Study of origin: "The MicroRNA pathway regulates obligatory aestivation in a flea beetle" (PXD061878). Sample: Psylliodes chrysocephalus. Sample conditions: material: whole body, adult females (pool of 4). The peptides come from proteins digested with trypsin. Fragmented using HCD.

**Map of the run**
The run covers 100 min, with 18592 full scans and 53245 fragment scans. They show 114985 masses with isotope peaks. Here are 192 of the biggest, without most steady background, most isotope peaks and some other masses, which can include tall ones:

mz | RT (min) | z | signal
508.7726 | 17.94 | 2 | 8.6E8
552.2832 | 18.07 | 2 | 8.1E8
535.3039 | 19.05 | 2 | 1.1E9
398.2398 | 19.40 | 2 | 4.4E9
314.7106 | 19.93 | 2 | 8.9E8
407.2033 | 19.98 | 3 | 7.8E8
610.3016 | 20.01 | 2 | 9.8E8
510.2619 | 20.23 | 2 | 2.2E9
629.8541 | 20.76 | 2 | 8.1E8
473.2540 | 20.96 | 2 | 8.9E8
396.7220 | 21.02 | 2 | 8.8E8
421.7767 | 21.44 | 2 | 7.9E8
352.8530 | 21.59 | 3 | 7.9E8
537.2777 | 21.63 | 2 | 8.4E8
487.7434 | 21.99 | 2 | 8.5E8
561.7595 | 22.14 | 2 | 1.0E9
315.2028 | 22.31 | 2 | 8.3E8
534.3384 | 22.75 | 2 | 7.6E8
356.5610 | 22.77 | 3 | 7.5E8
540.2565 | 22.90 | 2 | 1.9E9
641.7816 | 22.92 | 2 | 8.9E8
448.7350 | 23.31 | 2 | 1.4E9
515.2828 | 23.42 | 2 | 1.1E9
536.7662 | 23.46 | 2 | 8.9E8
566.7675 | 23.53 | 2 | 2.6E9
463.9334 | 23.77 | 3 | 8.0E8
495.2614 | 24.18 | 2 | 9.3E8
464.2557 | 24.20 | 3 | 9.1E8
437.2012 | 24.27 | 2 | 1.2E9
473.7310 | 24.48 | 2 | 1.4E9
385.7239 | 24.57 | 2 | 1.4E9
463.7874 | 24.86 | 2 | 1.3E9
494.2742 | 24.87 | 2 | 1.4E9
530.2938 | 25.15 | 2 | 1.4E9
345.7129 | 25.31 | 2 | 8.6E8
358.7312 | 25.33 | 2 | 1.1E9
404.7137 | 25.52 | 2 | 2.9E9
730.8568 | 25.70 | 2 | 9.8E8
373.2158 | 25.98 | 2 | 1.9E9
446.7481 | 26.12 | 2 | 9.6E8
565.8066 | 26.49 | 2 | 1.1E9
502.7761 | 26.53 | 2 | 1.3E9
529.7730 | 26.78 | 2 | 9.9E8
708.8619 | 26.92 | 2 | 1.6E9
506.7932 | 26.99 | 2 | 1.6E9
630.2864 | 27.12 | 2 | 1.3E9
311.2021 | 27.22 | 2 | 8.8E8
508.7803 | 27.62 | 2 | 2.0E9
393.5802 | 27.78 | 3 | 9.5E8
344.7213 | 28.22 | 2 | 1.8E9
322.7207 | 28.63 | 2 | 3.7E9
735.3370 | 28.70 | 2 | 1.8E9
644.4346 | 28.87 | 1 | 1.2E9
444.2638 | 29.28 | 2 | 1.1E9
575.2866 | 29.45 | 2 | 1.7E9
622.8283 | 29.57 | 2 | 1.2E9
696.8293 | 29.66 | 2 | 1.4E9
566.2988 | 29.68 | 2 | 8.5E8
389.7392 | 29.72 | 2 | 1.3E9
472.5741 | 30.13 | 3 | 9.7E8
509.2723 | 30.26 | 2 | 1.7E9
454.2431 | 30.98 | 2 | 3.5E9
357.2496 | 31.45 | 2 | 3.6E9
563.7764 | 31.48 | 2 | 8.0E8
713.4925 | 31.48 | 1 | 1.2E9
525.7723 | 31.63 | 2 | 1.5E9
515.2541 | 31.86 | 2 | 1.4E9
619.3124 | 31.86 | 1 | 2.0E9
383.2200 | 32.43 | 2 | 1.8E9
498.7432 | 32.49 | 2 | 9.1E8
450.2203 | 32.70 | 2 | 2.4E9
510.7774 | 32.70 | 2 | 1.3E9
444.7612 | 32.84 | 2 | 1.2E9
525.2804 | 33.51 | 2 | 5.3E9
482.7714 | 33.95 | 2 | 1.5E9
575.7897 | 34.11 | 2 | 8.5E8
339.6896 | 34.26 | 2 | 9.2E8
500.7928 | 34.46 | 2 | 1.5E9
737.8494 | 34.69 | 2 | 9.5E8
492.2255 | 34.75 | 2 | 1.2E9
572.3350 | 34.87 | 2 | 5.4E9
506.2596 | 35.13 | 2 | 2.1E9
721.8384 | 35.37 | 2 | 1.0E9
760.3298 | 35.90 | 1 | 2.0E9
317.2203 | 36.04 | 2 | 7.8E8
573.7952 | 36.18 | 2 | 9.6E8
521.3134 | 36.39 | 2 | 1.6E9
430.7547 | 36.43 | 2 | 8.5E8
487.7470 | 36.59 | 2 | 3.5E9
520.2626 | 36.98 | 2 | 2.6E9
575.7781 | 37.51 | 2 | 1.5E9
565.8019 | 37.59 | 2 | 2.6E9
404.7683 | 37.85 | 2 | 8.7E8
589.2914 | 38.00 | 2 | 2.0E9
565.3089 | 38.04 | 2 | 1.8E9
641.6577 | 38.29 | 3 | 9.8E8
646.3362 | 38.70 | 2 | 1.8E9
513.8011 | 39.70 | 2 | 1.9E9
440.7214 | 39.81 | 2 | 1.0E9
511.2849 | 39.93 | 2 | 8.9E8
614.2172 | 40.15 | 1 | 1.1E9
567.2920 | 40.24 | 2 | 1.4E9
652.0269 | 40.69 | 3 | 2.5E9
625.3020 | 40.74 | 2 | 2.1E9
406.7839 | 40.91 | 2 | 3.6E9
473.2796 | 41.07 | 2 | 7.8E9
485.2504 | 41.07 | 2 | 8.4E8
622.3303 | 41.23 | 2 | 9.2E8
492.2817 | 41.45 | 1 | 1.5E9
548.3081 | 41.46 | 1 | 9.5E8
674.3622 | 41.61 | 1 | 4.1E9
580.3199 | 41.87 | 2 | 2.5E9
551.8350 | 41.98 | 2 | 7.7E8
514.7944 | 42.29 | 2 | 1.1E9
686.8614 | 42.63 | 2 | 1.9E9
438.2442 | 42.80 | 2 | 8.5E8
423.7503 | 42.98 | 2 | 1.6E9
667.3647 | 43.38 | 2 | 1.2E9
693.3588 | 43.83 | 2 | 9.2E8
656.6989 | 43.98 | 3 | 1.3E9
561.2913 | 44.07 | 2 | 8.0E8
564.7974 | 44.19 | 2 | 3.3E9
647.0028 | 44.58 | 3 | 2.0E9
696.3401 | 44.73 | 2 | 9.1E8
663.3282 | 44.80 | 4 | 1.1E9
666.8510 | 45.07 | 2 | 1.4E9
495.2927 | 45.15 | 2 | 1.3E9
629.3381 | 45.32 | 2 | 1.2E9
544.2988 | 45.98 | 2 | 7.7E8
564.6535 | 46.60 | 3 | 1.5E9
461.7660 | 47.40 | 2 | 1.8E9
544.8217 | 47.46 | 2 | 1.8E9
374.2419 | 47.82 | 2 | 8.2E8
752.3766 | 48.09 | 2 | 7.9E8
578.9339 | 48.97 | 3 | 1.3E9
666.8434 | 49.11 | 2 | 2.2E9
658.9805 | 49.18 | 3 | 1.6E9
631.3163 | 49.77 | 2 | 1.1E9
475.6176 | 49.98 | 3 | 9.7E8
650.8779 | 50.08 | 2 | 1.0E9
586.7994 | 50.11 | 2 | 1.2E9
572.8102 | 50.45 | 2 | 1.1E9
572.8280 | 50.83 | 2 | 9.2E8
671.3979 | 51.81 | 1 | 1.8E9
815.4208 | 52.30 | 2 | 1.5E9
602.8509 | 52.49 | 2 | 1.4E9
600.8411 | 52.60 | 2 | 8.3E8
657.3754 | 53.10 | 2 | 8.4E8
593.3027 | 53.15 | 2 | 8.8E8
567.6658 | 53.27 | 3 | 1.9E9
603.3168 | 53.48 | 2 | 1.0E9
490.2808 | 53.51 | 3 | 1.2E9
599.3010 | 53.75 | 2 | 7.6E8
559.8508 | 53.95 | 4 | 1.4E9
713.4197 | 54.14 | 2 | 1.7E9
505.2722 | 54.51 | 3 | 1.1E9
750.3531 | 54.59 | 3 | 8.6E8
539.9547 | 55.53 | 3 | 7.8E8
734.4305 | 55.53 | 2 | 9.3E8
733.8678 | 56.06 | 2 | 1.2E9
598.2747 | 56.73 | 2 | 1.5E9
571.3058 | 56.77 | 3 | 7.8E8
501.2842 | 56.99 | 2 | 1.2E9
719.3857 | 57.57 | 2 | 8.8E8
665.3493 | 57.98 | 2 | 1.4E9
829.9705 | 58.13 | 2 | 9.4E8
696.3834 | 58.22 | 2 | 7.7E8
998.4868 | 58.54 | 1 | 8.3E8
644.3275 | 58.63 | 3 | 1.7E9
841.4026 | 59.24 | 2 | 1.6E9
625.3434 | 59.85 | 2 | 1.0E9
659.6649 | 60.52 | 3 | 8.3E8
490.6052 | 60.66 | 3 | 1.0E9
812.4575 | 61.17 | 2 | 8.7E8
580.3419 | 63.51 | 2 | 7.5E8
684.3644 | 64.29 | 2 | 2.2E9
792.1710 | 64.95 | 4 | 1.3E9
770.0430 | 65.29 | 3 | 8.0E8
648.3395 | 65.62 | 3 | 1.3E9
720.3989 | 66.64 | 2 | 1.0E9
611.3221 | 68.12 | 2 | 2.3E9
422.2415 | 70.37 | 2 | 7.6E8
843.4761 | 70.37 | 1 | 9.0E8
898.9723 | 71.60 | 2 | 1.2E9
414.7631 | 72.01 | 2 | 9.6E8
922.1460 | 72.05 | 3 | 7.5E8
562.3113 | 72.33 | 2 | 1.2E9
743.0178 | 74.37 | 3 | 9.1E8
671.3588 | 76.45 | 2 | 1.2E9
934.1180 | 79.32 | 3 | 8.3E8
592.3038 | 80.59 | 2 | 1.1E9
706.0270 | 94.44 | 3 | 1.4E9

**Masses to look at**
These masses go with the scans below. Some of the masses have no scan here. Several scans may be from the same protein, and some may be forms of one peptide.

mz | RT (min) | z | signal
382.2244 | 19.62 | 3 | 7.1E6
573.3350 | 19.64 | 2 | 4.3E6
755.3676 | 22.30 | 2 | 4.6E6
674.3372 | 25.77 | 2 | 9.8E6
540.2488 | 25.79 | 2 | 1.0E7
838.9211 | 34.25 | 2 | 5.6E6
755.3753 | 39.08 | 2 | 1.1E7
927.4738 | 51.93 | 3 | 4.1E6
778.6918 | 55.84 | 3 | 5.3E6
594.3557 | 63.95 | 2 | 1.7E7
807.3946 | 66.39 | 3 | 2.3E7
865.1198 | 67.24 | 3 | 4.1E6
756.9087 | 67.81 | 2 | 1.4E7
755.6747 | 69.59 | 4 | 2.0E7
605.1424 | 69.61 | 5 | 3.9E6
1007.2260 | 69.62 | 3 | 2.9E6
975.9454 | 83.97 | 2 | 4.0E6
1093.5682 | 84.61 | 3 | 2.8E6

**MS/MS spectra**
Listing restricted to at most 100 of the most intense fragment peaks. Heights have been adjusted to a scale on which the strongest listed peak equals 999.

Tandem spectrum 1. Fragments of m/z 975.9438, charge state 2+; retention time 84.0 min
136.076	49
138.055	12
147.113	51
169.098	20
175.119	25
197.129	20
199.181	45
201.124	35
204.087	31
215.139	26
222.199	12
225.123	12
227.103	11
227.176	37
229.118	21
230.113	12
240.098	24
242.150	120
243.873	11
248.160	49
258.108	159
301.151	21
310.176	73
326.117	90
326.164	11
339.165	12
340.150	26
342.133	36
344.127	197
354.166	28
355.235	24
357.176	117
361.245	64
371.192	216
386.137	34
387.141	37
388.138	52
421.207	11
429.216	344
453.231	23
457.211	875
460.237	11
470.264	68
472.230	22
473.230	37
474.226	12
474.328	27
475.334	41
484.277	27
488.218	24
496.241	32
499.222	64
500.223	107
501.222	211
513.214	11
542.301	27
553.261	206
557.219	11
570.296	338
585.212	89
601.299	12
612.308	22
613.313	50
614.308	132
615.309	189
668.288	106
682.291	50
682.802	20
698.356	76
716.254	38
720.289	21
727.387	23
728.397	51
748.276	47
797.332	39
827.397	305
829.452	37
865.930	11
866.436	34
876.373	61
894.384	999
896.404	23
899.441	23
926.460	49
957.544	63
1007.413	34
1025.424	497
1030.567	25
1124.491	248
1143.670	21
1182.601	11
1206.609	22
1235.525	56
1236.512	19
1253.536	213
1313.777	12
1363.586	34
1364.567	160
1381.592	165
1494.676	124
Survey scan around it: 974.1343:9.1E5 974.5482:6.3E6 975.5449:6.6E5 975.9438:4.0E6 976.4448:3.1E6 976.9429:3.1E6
Best match: C(pyrocam)SLIIQEVMPEDGGEYK (0.70) / none of these (0.30)
Peak identities: 136.08 Y immonium | 147.11 y1 | 199.18 internal LI-CO | 201.12 internal SL | 227.10 internal PE | 227.18 internal LI | 229.12 internal EV | 230.11 internal QE-CO | 240.10 internal QE-H2O | 242.15 internal IQ | 258.11 internal QE | 310.18 y2 | 326.12 b3-H2O | 339.17 internal QEV-H2O | 344.13 b3 | 355.24 internal IIQ | 357.18 internal QEV | 371.19 internal IQE | 421.21 y3-H2O | 429.22 a4 | 457.21 b4 | 470.26 internal IQEV | 484.28 internal IIQE | 488.22 internal QEVM | 496.24 y4 | 513.21 y9^2 | 542.30 a5 | 553.26 y5 | 570.30 b5 | 585.21 internal PEDGGE | 668.29 y6 | 682.29 y12-H2O^2 | 698.36 b6 | 797.33 y7 | 827.40 b7 | 876.37 y8-H2O | 894.38 y8 | 926.46 b8 | 1007.41 y9-H2O | 1025.42 y9 | 1124.49 y10 | 1235.53 y11-H2O | 1236.51 y11-NH3 | 1253.54 y11 | 1363.59 y12-H2O | 1364.57 y12-NH3 | 1381.59 y12 | 1494.68 y13

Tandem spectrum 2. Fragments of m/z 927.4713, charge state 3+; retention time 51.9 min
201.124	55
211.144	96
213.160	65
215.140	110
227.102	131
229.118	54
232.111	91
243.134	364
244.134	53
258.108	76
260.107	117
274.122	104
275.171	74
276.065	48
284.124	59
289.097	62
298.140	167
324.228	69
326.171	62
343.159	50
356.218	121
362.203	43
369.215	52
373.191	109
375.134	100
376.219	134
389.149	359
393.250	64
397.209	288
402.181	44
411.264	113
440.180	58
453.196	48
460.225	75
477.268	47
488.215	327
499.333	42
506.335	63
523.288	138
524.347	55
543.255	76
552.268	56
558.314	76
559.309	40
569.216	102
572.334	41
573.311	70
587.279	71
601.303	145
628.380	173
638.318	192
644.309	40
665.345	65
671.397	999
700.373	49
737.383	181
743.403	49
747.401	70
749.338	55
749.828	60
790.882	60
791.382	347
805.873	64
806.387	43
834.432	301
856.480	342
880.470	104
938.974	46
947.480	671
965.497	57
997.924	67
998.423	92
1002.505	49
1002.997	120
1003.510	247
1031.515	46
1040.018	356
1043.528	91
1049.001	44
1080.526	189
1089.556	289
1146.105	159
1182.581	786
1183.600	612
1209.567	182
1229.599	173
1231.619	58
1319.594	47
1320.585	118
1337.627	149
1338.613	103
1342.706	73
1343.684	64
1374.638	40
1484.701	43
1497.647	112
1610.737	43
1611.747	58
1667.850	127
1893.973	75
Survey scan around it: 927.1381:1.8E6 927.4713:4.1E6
Best match: LDC(cam)VIVGQPEPEVIWYHDERPVK picked at isotope +2 (0.99)
Peak identities: 201.12 a2 | 229.12 b2 | 326.17 internal PEV | 373.19 internal C(cam)VI | 375.13 internal DC(cam)V | 389.15 b3 | 453.20 internal PEPE | 460.23 a4 | 488.22 b4 | 499.33 y4 | 552.27 internal PEPEV | 573.31 a5 | 601.30 b5 | 628.38 y5 | 700.37 b6 | 743.40 y6 | 834.43 y13^2 | 880.47 y7 | 938.97 y15-NH3^2 | 947.48 y15^2 | 1002.51 y16-H2O^2 | 1003.00 y16-NH3^2 | 1031.52 y17-NH3^2 | 1040.02 y17^2 | 1043.53 y8 | 1089.56 y18^2 | 1146.11 y19^2 | 1209.57 b20-H2O^2 | 1229.60 y9 | 1337.63 b12 | 1342.71 y10 | 1667.85 y13 | 1893.97 y15

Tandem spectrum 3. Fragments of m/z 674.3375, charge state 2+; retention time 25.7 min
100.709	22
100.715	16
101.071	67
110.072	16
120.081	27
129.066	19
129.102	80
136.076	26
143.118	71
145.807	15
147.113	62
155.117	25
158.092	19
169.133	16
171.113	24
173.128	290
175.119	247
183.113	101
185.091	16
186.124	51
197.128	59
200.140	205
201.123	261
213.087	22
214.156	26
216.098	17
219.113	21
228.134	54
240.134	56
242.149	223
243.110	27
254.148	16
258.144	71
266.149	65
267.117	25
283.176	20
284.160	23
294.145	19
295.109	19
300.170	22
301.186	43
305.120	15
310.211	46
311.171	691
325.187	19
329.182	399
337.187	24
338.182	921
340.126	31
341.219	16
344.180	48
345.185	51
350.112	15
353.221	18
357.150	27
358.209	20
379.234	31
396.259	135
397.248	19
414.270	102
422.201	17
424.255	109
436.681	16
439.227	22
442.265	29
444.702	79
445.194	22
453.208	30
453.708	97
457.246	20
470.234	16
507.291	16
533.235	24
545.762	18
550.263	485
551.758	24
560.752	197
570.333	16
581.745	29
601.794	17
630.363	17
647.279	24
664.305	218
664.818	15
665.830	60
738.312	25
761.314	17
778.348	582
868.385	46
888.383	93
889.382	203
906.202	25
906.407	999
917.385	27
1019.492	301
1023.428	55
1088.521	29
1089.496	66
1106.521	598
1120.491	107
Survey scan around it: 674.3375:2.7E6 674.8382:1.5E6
Best match: AGISIQNNPDYR (0.99)
Peak identities: 101.07 a2 | 129.07 b2 | 136.08 Y immonium | 143.12 internal GI-CO | 158.09 y1-NH3 | 171.11 internal GI | 173.13 internal IS-CO | 175.12 y1 | 183.11 internal IS-H2O | 185.09 internal PD-CO | 201.12 internal IS | 213.09 internal PD | 214.16 a3 | 240.13 internal GIS-H2O | 242.15 b3 | 243.11 internal QN | 258.14 internal GIS | 301.19 a4 | 311.17 b4-H2O | 329.18 b4 | 338.18 y2 | 357.15 internal QNN | 414.27 a5 | 424.26 b5-H2O | 442.27 b5 | 444.70 y7-H2O^2 | 445.19 y7-NH3^2 | 453.21 y3 | 453.71 y7^2 | 470.23 internal IQNN | 533.24 y4-NH3 | 550.26 y4 | 601.79 y10-NH3^2 | 647.28 y5-NH3 | 664.31 y5 | 761.31 y6-NH3 | 778.35 y6 | 889.38 y7-NH3 | 906.41 y7 | 1019.49 y8 | 1088.52 y9-H2O | 1089.50 y9-NH3 | 1106.52 y9

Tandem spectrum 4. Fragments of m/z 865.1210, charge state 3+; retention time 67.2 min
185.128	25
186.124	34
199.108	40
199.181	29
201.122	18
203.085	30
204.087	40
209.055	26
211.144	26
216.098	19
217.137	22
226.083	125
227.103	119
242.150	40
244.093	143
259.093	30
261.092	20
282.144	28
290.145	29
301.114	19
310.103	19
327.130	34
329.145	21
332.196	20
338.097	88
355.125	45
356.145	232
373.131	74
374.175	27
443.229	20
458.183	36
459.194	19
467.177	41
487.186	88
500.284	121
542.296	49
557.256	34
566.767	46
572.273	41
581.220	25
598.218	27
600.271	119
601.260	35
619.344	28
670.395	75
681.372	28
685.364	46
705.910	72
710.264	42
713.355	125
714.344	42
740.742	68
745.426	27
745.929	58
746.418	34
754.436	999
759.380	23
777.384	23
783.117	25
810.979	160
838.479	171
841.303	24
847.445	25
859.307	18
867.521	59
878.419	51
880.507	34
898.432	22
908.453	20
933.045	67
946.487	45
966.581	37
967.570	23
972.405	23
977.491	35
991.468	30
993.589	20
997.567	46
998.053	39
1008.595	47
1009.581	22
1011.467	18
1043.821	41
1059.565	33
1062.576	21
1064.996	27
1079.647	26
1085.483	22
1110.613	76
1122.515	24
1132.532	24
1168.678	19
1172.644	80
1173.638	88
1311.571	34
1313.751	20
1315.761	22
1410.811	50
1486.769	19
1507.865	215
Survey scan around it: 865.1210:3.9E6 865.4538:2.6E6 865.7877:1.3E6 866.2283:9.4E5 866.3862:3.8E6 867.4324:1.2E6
Best match: ENEPEEMLLPPSFIKPLQPANAK picked at isotope +1 (0.99)
Peak identities: 199.11 internal EP-CO | 201.12 y2-NH3 | 211.14 internal LP | 216.10 a2 | 226.08 b2-H2O | 227.10 internal EP | 242.15 internal LQ | 244.09 b2 | 259.09 internal EE | 261.09 internal EM | 282.14 internal PPS | 332.20 y3 | 355.13 b3-H2O | 356.15 internal EPE | 373.13 b3 | 374.18 internal EML | 487.19 internal PEEM | 500.28 y5 | 542.30 internal PPSFI | 581.22 b5-H2O | 600.27 internal PEEML | 670.40 internal PPSFIK | 705.91 y13^2 | 710.26 b6-H2O | 713.36 internal PEEMLL | 740.74 y20^3 | 745.43 y14-H2O^2 | 745.93 y14-NH3^2 | 754.44 y14^2 | 810.98 y15^2 | 838.48 y8 | 841.30 b7-H2O | 859.31 b7 | 867.52 y16^2 | 933.05 y17^2 | 966.58 y9 | 972.41 b8 | 997.57 y18^2 | 1079.65 y10 | 1085.48 b9 | 1110.61 y20^2 | 1313.75 y12 | 1410.81 y13 | 1507.87 y14

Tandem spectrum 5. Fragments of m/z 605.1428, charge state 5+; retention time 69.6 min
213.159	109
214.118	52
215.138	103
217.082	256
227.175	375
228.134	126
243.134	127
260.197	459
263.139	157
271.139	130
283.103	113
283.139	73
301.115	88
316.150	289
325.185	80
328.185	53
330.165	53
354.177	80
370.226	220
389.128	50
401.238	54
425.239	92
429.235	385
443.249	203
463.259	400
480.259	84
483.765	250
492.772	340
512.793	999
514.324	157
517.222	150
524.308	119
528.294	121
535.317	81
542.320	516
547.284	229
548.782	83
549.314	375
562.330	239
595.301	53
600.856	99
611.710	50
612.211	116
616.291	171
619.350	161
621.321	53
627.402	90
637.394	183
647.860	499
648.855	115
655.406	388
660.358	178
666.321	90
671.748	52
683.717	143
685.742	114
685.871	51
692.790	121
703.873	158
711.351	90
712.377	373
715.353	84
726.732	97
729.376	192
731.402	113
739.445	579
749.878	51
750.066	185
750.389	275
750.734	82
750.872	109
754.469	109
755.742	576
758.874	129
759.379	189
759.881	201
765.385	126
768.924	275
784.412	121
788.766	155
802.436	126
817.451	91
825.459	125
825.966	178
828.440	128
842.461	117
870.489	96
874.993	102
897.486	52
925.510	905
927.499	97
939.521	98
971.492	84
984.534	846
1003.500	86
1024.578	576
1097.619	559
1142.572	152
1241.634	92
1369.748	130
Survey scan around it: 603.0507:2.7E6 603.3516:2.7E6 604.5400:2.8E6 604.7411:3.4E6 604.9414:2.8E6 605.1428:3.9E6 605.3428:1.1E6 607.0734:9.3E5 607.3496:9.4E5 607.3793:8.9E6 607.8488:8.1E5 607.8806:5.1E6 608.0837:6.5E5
Best match: LLTDVLVSEGDKVILEGNVVGEPRPEIK picked at isotope +3 (0.99)
Peak identities: 213.16 internal VL | 214.12 internal NV | 215.14 internal LT | 217.08 internal TD | 227.18 b2 | 243.13 internal LE | 260.20 y2 | 271.14 internal GNV | 283.10 internal EGN-H2O | 301.12 internal EGN | 316.15 internal TDV | 328.19 internal DVL | 330.17 internal LTD | 370.23 y6^2 | 389.13 internal SEGD | 425.24 b4-H2O | 429.24 internal LTDV | 443.25 b4 | 463.26 y8^2 | 480.26 internal EPRP | 512.79 y9^2 | 514.32 a5 | 524.31 b5-H2O | 542.32 b5 | 562.33 y10^2 | 619.35 y11^2 | 637.39 b6-H2O | 647.86 y12^2 | 655.41 b6 | 683.72 y19^3 | 703.87 y13-NH3^2 | 712.38 y13^2 | 726.73 y20^3 | 739.45 y6 | 754.47 b7 | 755.74 y21^3 | 768.92 y14^2 | 788.77 y22^3 | 825.46 y15^2 | 825.97 y15^2 13C | 874.99 y16^2 | 925.51 y8 | 939.52 b18-H2O^2 | 1024.58 y9 | 1369.75 b13

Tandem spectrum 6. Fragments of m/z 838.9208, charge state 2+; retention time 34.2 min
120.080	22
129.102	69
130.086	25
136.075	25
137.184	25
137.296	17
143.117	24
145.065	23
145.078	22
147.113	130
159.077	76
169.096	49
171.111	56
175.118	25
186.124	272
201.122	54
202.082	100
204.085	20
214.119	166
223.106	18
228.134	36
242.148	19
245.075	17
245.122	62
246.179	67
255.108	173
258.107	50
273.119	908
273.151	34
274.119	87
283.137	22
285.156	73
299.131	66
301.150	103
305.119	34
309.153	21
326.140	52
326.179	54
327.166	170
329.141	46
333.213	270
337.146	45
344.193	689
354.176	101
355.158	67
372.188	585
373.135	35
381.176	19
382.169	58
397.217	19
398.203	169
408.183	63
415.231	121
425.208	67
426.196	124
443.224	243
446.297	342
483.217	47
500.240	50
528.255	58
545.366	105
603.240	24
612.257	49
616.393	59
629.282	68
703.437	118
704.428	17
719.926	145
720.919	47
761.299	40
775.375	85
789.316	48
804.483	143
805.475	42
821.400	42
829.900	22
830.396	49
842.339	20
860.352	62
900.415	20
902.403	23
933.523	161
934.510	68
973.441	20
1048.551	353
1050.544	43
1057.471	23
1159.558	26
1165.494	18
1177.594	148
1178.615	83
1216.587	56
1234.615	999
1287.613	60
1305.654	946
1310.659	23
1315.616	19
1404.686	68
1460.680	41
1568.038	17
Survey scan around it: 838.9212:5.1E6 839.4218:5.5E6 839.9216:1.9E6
Best match: ASNVAGEDETSAVLSVK (0.99)
Peak identities: 129.10 y1-H2O | 130.09 y1-NH3 | 143.12 internal VA-CO | 147.11 y1 | 159.08 b2 | 171.11 internal VA | 186.12 internal NV-CO | 201.12 internal LS | 202.08 internal SN | 214.12 internal NV | 228.13 internal VAG | 245.08 internal ED | 245.12 a3 | 246.18 y2 | 255.11 b3-H2O | 258.11 internal AGE | 273.12 b3 | 283.14 internal SNV-H2O | 285.16 internal NVA | 301.15 internal SNV | 333.21 y3 | 344.19 a4 | 354.18 b4-H2O | 355.16 b4-NH3 | 372.19 b4 | 373.14 internal AGED | 415.23 a5 | 426.20 b5-NH3 | 443.22 b5 | 446.30 y4 | 483.22 b6-NH3 | 545.37 y5 | 612.26 b7-NH3 | 703.44 y7 | 804.48 y8 | 933.52 y9 | 1048.55 y10 | 1177.59 y11 | 1234.62 y12 | 1305.65 y13

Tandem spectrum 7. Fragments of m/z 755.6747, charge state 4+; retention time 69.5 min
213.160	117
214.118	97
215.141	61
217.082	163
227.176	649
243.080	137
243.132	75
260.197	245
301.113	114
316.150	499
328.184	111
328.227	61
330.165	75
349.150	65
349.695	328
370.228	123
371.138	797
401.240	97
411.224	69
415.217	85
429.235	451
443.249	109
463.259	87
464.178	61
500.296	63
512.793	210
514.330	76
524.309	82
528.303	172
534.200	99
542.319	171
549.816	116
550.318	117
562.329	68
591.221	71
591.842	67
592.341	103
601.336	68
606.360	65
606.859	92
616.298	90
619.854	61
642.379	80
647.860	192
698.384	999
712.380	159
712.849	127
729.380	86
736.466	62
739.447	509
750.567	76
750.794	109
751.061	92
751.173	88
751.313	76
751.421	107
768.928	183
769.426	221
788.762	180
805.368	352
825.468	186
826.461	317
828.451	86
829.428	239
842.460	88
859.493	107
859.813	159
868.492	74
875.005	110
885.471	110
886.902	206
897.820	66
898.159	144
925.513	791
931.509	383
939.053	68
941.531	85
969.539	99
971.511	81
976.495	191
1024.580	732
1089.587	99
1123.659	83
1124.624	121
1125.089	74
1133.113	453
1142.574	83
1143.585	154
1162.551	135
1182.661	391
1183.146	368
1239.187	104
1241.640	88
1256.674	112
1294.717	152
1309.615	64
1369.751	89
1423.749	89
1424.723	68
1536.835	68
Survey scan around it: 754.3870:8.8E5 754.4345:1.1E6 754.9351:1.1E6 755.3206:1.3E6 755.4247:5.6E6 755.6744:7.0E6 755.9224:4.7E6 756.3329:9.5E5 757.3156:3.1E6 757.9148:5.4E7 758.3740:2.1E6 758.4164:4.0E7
Best match: LLTDVLVSEGDKVILEGNVVGEPRPEIK picked at isotope +1 (0.99)
Peak identities: 213.16 internal VL | 214.12 internal NV | 215.14 internal LT | 217.08 internal TD | 227.18 b2 | 243.13 internal LE | 260.20 y2 | 301.11 internal EGN | 316.15 internal TDV | 328.23 b3 | 330.17 internal LTD | 370.23 y6^2 | 429.24 internal LTDV | 443.25 b4 | 463.26 y8^2 | 512.79 y9^2 | 524.31 b5-H2O | 542.32 b5 | 562.33 y10^2 | 647.86 y12^2 | 712.38 y13^2 | 736.47 b7-H2O | 739.45 y6 | 751.17 precursor-NH3^4 | 751.42 precursor-NH3^4 13C | 768.93 y14^2 | 769.43 y14^2 13C | 788.76 y22^3 | 825.47 y15^2 | 826.46 y23^3 | 859.49 y24^3 | 868.49 y7 | 875.01 y16^2 | 897.82 y25^3 | 898.16 y25^3 13C | 925.51 y8 | 931.51 y26^3 | 939.05 y17^2 | 1024.58 y9 | 1089.59 y20^2 | 1123.66 y10 | 1133.11 y21^2 | 1182.66 y22^2 | 1239.19 y23^2 | 1294.72 y12 | 1369.75 b13 | 1423.75 y13 | 1536.84 y14

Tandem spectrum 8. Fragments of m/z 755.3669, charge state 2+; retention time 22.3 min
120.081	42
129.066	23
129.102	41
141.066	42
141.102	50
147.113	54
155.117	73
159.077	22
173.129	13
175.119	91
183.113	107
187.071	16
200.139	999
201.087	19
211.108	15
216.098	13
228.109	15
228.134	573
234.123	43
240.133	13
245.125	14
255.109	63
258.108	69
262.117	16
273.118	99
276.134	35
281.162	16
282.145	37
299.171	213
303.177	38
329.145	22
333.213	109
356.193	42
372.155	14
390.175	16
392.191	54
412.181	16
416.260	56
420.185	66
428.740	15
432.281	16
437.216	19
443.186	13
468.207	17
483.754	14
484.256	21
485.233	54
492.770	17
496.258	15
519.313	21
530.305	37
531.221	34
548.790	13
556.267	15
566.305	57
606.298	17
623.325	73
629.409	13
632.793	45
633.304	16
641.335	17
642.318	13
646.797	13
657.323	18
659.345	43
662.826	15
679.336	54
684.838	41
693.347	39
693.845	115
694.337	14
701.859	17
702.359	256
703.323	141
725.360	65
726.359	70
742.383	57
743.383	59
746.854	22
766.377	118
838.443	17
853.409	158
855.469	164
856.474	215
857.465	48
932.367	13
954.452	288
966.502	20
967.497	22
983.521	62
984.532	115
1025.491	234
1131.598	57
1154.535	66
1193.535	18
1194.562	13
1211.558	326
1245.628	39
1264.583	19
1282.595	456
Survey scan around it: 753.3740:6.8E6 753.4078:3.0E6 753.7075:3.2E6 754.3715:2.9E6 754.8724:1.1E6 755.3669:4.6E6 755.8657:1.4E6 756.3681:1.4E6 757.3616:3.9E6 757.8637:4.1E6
Best match: NIAGEATSSC(cam)SVSVK (0.99)
Peak identities: 129.07 internal AG | 129.10 y1-H2O | 147.11 y1 | 159.08 internal GE-CO | 187.07 internal GE | 200.14 a2 | 201.09 internal EA | 211.11 b2-NH3 | 228.13 b2 | 258.11 internal AGE | 281.16 b3-H2O | 282.15 b3-NH3 | 299.17 b3 | 329.15 internal AGEA | 333.21 y3 | 356.19 b4 | 432.28 y4 | 468.21 b5-NH3 | 485.23 b5 | 519.31 y5 | 556.27 b6 | 632.79 y13-H2O^2 | 657.32 b7 | 746.85 precursor-NH3^2 | 766.38 y7 | 853.41 y8 | 954.45 y9 | 1025.49 y10 | 1154.54 y11 | 1211.56 y12 | 1264.58 y13-H2O | 1282.60 y13

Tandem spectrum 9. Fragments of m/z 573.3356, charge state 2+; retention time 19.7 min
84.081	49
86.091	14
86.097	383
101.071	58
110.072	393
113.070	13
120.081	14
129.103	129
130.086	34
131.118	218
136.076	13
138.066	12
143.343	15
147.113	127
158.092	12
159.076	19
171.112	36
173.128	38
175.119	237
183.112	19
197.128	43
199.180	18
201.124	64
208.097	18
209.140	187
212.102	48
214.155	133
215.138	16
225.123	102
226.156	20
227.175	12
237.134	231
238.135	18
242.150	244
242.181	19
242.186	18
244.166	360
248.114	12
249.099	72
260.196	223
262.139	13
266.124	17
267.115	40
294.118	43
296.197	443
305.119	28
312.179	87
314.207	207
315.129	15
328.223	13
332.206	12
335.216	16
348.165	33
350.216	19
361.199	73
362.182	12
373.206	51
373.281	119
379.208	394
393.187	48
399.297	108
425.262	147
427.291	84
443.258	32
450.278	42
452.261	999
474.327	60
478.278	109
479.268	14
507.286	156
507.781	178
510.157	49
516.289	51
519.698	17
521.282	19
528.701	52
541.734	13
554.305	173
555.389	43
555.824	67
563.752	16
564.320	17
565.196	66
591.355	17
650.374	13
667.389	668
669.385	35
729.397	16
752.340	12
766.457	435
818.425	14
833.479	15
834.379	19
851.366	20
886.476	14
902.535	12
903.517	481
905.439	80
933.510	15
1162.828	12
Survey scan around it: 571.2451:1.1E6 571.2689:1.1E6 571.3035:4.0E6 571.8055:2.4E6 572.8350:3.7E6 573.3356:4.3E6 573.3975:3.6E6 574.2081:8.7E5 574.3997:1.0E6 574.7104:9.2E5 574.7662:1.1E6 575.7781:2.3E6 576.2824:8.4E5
Best match: LQHVLELHR picked at isotope +1 (0.99)
Peak identities: 86.10 L/I immonium | 101.07 Q immonium | 110.07 H immonium | 158.09 y1-NH3 | 175.12 y1 | 209.14 internal HV-CO | 214.16 a2 | 225.12 b2-NH3 | 237.13 internal HV | 242.15 b2 | 266.12 internal QH | 312.18 y2 | 350.22 internal HVL | 361.20 b3-H2O | 362.18 b3-NH3 | 379.21 b3 | 425.26 y3 | 443.26 y7-H2O^2 | 452.26 y7^2 | 478.28 b4 | 507.29 y8-H2O^2 | 507.78 y8-NH3^2 | 516.29 y8^2 | 554.31 y4 | 564.32 precursor-NH3^2 | 667.39 y5 | 766.46 y6 | 903.52 y7

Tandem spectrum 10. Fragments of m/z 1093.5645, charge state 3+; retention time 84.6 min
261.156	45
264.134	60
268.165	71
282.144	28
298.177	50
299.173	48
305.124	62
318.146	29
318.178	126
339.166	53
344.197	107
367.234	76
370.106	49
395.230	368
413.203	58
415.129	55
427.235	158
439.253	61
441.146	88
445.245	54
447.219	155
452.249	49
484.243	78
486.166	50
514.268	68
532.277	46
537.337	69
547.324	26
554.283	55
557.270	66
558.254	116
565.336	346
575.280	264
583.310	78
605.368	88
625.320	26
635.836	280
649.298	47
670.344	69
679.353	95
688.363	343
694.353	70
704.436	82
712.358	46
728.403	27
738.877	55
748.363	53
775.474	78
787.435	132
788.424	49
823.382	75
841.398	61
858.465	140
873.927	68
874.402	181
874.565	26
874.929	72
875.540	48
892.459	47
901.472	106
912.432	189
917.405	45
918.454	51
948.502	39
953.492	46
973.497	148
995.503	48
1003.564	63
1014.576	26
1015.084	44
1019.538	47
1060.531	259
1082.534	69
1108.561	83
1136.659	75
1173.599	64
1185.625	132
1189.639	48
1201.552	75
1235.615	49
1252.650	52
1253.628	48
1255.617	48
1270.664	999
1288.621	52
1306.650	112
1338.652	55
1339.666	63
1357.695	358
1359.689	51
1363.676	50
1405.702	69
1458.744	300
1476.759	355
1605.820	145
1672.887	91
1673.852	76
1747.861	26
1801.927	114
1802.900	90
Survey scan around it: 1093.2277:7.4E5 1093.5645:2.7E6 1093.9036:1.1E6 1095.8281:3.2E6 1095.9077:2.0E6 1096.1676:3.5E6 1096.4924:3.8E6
Best match: GIPSPIPIVEDASEAPVFTSPLSDAVIQEGNK picked at isotope +1 (0.99)
Peak identities: 261.16 y2 | 264.13 internal PSP-H2O | 268.17 b3 | 282.14 internal PSP | 298.18 internal IPS | 318.18 y3 | 344.20 internal PVF | 395.23 internal IPSP | 413.20 internal PLSD | 439.25 internal PIVE | 445.25 internal PVFT | 447.22 y4 | 452.25 b5 | 484.24 internal PLSDA | 532.28 internal PVFTS | 537.34 a6 | 547.32 b6-H2O | 554.28 internal PIVED | 557.27 y5-H2O | 558.25 y5-NH3 | 565.34 b6 | 575.28 y5 | 583.31 internal PLSDAV | 605.37 internal PSPIPI | 625.32 internal PIVEDA | 635.84 y12^2 | 670.34 y6-H2O | 679.35 y13^2 | 688.36 y6 | 775.47 b8 | 787.44 y7 | 858.47 y8 | 892.46 y17-H2O^2 | 901.47 y17^2 | 973.50 y9 | 1060.53 y10 | 1173.60 y11 | 1189.64 b12 | 1252.65 y12-H2O | 1253.63 y12-NH3 | 1270.66 y12 | 1357.70 y13 | 1458.74 y14 | 1476.76 b15 | 1605.82 y15 | 1672.89 b17 | 1801.93 y17

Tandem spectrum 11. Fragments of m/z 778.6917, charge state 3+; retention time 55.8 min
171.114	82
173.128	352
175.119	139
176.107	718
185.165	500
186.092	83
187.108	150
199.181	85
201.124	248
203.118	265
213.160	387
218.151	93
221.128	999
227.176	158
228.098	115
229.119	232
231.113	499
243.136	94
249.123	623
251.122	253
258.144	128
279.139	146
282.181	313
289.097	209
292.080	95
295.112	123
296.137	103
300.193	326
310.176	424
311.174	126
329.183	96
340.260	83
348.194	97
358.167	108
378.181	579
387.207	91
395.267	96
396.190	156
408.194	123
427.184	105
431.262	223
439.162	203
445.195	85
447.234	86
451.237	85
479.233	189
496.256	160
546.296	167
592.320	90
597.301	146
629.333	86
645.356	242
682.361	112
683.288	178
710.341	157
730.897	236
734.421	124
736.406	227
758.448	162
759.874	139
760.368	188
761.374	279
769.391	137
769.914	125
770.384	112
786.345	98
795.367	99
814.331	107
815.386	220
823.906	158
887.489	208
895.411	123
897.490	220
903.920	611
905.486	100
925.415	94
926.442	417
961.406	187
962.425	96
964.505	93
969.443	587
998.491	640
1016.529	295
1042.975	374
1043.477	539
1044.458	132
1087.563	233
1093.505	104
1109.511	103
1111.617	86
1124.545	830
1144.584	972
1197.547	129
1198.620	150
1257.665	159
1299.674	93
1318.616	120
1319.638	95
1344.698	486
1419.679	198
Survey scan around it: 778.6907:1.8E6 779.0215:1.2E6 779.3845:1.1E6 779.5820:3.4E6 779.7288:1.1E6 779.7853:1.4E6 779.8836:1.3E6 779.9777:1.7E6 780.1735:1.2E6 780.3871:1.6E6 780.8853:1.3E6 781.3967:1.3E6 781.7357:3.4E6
Best match: FTFMC(cam)QVTGHPTPTMTWYK picked at isotope +1 (0.99)
Peak identities: 221.13 a2 | 231.11 b2-H2O | 249.12 b2 | 258.14 internal VTG | 296.14 internal TGH | 310.18 y2 | 311.17 internal QVT-H2O | 329.18 internal QVT | 378.18 b3-H2O | 396.19 b3 | 479.23 y3-NH3 | 496.26 y3 | 597.30 y4 | 710.34 y12^2 | 759.87 y13^2 | 815.39 y14-NH3^2 | 823.91 y14^2 | 895.41 y15-NH3^2 | 903.92 y15^2 | 926.44 y7 | 969.44 y16^2 | 1042.98 y17^2 | 1043.48 y17^2 13C | 1093.51 y18^2 | 1124.55 y9 | 1318.62 y11 | 1419.68 y12

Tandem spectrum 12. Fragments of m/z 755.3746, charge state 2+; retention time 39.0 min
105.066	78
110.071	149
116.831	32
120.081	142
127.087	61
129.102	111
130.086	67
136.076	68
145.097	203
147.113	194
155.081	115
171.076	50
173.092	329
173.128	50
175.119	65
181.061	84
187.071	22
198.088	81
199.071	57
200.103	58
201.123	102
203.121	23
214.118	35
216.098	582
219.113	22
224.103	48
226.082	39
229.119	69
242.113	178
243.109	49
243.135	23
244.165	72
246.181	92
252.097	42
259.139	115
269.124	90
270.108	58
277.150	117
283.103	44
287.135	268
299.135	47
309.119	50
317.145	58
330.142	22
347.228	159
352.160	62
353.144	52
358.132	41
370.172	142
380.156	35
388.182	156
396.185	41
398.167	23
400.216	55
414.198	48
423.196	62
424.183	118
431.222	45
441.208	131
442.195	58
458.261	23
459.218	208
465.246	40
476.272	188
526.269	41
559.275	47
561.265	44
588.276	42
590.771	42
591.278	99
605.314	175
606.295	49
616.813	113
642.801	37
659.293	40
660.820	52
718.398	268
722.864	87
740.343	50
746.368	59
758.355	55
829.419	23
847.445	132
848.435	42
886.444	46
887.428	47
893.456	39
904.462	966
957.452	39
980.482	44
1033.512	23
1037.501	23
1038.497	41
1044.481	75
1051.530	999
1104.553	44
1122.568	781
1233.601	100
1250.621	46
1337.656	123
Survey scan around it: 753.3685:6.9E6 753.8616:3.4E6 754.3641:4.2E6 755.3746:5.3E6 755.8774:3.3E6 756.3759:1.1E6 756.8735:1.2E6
Best match: ATSQAFGELEETVK (0.99)
Peak identities: 120.08 F immonium | 129.10 y1-H2O | 130.09 y1-NH3 | 145.10 a2 | 147.11 y1 | 155.08 b2-H2O | 173.09 b2 | 173.13 internal TV-CO | 187.07 internal GE | 198.09 internal SQ-H2O | 200.10 internal QA | 201.12 internal TV | 216.10 internal SQ | 219.11 internal AF | 242.11 b3-H2O | 243.14 internal EL | 246.18 y2 | 269.12 internal SQA-H2O | 287.14 internal SQA | 299.14 internal TSQ-H2O | 317.15 internal TSQ | 347.23 y3 | 370.17 b4-H2O | 388.18 b4 | 431.22 a5 | 441.21 b5-H2O | 442.20 b5-NH3 | 458.26 y4-H2O | 459.22 b5 | 476.27 y4 | 526.27 y9^2 | 588.28 b6-H2O | 605.31 y5 | 616.81 y11-H2O^2 | 660.82 y12-NH3^2 | 718.40 y6 | 746.37 precursor-H2O^2 | 847.45 y7 | 886.44 y8-H2O | 887.43 b9-H2O | 904.46 y8 | 1033.51 y9-H2O | 1051.53 y9 | 1104.55 y10-H2O | 1122.57 y10 | 1233.60 y11-NH3 | 1250.62 y11 | 1337.66 y12

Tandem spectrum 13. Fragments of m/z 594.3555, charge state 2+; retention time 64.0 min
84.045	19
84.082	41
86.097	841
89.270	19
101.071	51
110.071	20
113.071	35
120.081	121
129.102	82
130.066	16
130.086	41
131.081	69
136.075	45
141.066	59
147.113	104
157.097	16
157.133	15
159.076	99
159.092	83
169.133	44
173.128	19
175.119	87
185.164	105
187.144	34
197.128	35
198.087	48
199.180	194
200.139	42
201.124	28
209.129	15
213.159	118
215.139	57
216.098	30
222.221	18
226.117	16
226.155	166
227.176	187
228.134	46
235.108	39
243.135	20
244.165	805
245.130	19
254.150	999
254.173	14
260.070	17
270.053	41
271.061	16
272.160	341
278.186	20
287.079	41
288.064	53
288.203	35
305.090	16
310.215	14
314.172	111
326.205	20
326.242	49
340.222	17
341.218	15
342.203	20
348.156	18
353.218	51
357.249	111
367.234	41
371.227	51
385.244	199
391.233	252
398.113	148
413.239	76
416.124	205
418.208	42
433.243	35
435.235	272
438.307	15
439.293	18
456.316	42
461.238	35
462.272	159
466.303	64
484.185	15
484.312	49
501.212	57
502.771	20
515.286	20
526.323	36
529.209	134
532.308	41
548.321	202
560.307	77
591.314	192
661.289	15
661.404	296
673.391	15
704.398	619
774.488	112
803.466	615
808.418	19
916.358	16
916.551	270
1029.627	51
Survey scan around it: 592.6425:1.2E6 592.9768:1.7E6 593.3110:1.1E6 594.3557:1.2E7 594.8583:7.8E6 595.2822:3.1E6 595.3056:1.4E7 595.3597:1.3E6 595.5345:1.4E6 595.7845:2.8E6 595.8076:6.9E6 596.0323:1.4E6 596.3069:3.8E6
Best match: GTLLVLEAFPK (0.99)
Peak identities: 84.05 E-H2O immonium | 84.08 K-NH3 immonium | 86.10 L/I immonium | 120.08 F immonium | 129.10 y1-H2O | 130.09 y1-NH3 | 131.08 a2 | 141.07 b2-H2O | 147.11 y1 | 159.08 b2 | 185.16 internal LV-CO | 187.14 internal TL-CO | 197.13 internal TL-H2O | 199.18 internal LL-CO | 213.16 internal LV | 215.14 internal TL | 226.16 y2-H2O | 227.18 internal LL | 243.14 internal LE | 244.17 y2 | 245.13 internal FP | 254.15 b3-H2O | 272.16 b3 | 314.17 internal LEA | 326.24 internal LLV | 342.20 internal VLE | 348.16 internal EAF | 357.25 a4 | 367.23 b4-H2O | 385.24 b4 | 391.23 y3 | 413.24 internal VLEA | 456.32 a5 | 461.24 internal LEAF | 462.27 y4 | 466.30 b5-H2O | 484.31 b5 | 591.31 y5 | 704.40 y6 | 803.47 y7 | 916.55 y8 | 1029.63 y9

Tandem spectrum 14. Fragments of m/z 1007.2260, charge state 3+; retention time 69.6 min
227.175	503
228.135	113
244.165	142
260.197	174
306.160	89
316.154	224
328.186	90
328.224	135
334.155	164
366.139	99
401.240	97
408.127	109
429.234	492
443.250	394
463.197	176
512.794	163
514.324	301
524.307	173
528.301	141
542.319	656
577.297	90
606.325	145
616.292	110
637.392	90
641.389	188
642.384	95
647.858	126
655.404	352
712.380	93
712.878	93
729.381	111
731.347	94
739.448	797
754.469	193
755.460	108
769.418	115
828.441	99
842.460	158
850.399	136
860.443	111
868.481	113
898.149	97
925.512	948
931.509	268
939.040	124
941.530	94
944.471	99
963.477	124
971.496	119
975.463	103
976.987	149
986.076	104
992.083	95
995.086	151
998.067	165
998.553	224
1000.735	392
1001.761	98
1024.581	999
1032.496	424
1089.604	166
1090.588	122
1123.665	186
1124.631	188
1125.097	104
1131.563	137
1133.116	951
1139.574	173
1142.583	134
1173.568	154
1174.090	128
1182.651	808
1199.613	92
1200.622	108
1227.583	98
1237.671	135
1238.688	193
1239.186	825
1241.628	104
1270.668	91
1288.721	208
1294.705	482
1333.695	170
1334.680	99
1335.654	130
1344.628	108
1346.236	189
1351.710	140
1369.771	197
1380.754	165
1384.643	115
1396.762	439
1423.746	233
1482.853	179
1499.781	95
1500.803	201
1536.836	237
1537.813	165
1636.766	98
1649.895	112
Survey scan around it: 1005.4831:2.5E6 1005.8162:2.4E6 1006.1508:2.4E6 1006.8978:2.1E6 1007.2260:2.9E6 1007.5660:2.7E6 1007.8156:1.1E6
Best match: LLTDVLVSEGDKVILEGNVVGEPRPEIK picked at isotope +1 (0.99)
Peak identities: 227.18 b2 | 260.20 y2 | 316.15 internal TDV | 328.19 internal DVL | 328.22 b3 | 429.23 internal LTDV | 443.25 b4 | 512.79 y9^2 | 514.32 a5 | 524.31 b5-H2O | 542.32 b5 | 637.39 b6-H2O | 642.38 y5 | 647.86 y12^2 | 655.40 b6 | 712.38 y13^2 | 712.88 y13^2 13C | 739.45 y6 | 754.47 b7 | 868.48 y7 | 925.51 y8 | 931.51 y26^3 | 939.04 y17^2 | 998.07 b19^2 | 1024.58 y9 | 1089.60 y20^2 | 1123.67 y10 | 1133.12 y21^2 | 1142.58 b11 | 1182.65 y22^2 | 1237.67 y11 | 1239.19 y23^2 | 1270.67 b12 | 1288.72 y24^2 | 1294.71 y12 | 1346.24 y25^2 | 1369.77 b13 | 1396.76 y26^2 | 1423.75 y13 | 1482.85 b14 | 1536.84 y14 | 1649.90 y15

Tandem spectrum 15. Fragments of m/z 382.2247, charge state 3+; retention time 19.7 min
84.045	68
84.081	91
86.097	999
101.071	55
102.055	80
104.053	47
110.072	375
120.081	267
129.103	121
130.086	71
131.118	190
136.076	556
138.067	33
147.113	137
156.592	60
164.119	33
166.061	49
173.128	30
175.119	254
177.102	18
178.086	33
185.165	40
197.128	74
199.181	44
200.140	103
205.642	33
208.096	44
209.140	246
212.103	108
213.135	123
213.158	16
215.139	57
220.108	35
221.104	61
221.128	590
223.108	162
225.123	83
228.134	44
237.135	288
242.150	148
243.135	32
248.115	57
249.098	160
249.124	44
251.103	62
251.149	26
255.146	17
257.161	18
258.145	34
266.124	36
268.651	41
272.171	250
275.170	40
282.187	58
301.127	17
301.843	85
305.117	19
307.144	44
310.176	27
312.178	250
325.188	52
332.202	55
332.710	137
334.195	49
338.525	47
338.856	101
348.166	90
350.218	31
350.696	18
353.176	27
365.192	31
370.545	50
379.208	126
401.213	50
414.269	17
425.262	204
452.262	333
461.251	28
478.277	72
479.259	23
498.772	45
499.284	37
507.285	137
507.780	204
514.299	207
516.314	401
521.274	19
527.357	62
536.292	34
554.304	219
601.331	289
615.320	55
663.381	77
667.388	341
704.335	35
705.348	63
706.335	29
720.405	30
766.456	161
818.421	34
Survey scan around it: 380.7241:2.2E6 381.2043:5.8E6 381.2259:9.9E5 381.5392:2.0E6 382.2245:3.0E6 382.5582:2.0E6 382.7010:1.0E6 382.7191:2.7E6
Best match: LQHVLELHR (0.99)
Peak identities: 84.05 E-H2O immonium | 86.10 L/I immonium | 101.07 Q immonium | 102.06 E immonium | 110.07 H immonium | 156.59 y2^2 | 175.12 y1 | 213.14 y3^2 | 225.12 b2-NH3 | 242.15 b2 | 268.65 y4-H2O^2 | 301.84 y7^3 | 312.18 y2 | 334.20 y5^2 | 350.22 internal HVL | 365.19 internal QHV | 379.21 b3 | 425.26 y3 | 452.26 y7^2 | 461.25 b4-NH3 | 478.28 b4 | 479.26 internal HVLE | 507.29 y8-H2O^2 | 507.78 y8-NH3^2 | 536.29 y4-H2O | 554.30 y4 | 667.39 y5 | 720.41 b6 | 766.46 y6

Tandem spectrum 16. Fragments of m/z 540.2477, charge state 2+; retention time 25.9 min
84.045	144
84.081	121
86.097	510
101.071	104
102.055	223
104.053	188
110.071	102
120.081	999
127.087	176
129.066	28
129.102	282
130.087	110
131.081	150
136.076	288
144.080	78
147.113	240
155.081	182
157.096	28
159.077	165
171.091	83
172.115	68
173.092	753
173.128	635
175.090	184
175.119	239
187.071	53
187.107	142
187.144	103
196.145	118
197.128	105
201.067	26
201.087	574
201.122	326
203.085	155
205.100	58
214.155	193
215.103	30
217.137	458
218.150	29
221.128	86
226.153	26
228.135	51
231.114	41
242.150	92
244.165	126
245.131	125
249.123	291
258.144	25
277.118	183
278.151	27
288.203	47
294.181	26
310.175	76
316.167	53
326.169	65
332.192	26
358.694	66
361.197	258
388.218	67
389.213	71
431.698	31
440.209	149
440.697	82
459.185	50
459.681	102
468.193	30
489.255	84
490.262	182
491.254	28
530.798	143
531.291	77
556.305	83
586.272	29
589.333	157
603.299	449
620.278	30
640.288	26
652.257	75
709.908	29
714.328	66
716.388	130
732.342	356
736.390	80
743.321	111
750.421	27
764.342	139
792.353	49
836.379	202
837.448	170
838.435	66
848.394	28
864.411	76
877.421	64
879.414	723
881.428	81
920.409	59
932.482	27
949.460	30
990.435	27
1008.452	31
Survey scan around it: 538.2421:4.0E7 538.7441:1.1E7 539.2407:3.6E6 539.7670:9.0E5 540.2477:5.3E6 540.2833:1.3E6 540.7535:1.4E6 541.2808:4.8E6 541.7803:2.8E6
Best match: AEFENQWR (0.99)
Peak identities: 84.05 E-H2O immonium | 101.07 Q immonium | 102.06 E immonium | 120.08 F immonium | 173.09 a2 | 175.12 y1 | 201.09 b2 | 361.20 y2 | 431.70 y6-NH3^2 | 440.21 y6^2 | 459.19 b4-H2O | 489.26 y3 | 586.27 y4-NH3 | 603.30 y4 | 714.33 y5-H2O | 732.34 y5 | 879.41 y6 | 990.44 y7-H2O | 1008.45 y7

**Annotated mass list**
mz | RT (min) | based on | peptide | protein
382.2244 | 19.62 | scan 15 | LQHVLELHR | Ig-like domain-containing protein (A0A9P0D3B4)
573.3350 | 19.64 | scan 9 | LQHVLELHR picked at isotope +1 | Ig-like domain-containing protein (A0A9P0D3B4)
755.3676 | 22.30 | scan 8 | NIAGEATSSC(cam)SVSVK | Ig-like domain-containing protein (A0A9P0D3B4)
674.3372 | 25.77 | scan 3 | AGISIQNNPDYR | Ig-like domain-containing protein (A0A9P0D3B4)
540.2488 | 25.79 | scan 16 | AEFENQWR | Ig-like domain-containing protein (A0A9P0D3B4)
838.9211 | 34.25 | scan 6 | ASNVAGEDETSAVLSVK | Ig-like domain-containing protein (A0A9P0D3B4)
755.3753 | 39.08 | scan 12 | ATSQAFGELEETVK | Ig-like domain-containing protein (A0A9P0D3B4)
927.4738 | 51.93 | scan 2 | LDC(cam)VIVGQPEPEVIWYHDERPVK picked at isotope +2 | Ig-like domain-containing protein (A0A9P0D3B4)
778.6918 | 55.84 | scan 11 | FTFMC(cam)QVTGHPTPTMTWYK picked at isotope +1 | Ig-like domain-containing protein (A0A9P0D3B4)
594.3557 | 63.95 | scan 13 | GTLLVLEAFPK | Ig-like domain-containing protein (A0A9P0D3B4)
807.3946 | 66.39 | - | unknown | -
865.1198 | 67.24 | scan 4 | ENEPEEMLLPPSFIKPLQPANAK picked at isotope +1 | Ig-like domain-containing protein (A0A9P0D3B4)
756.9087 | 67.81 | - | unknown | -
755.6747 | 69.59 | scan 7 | LLTDVLVSEGDKVILEGNVVGEPRPEIK picked at isotope +1 | Ig-like domain-containing protein (A0A9P0D3B4)
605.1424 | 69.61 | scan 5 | LLTDVLVSEGDKVILEGNVVGEPRPEIK picked at isotope +3 | Ig-like domain-containing protein (A0A9P0D3B4)
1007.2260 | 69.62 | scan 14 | LLTDVLVSEGDKVILEGNVVGEPRPEIK picked at isotope +1 | Ig-like domain-containing protein (A0A9P0D3B4)
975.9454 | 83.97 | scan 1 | C(pyrocam)SLIIQEVMPEDGGEYK (uncertain) | Ig-like domain-containing protein (A0A9P0D3B4), if the peptide is right
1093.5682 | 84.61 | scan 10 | GIPSPIPIVEDASEAPVFTSPLSDAVIQEGNK picked at isotope +1 | Ig-like domain-containing protein (A0A9P0D3B4)

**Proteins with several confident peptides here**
- Scans 2, 3, 4, 5, 6, 7, 8, 9, 10, 11, 12, 13, 14, 15 and 16: 12 peptides of Ig-like domain-containing protein (PSYICH_LOCUS13317, A0A9P0D3B4). These scans cover residues 1008-1024, 1073-1086, 1455-1517, 1544-1583, 1724-1734, 1745-1759, 1799-1821 and 1898-1925 of its 3913 residues. Scan 1 may belong here too.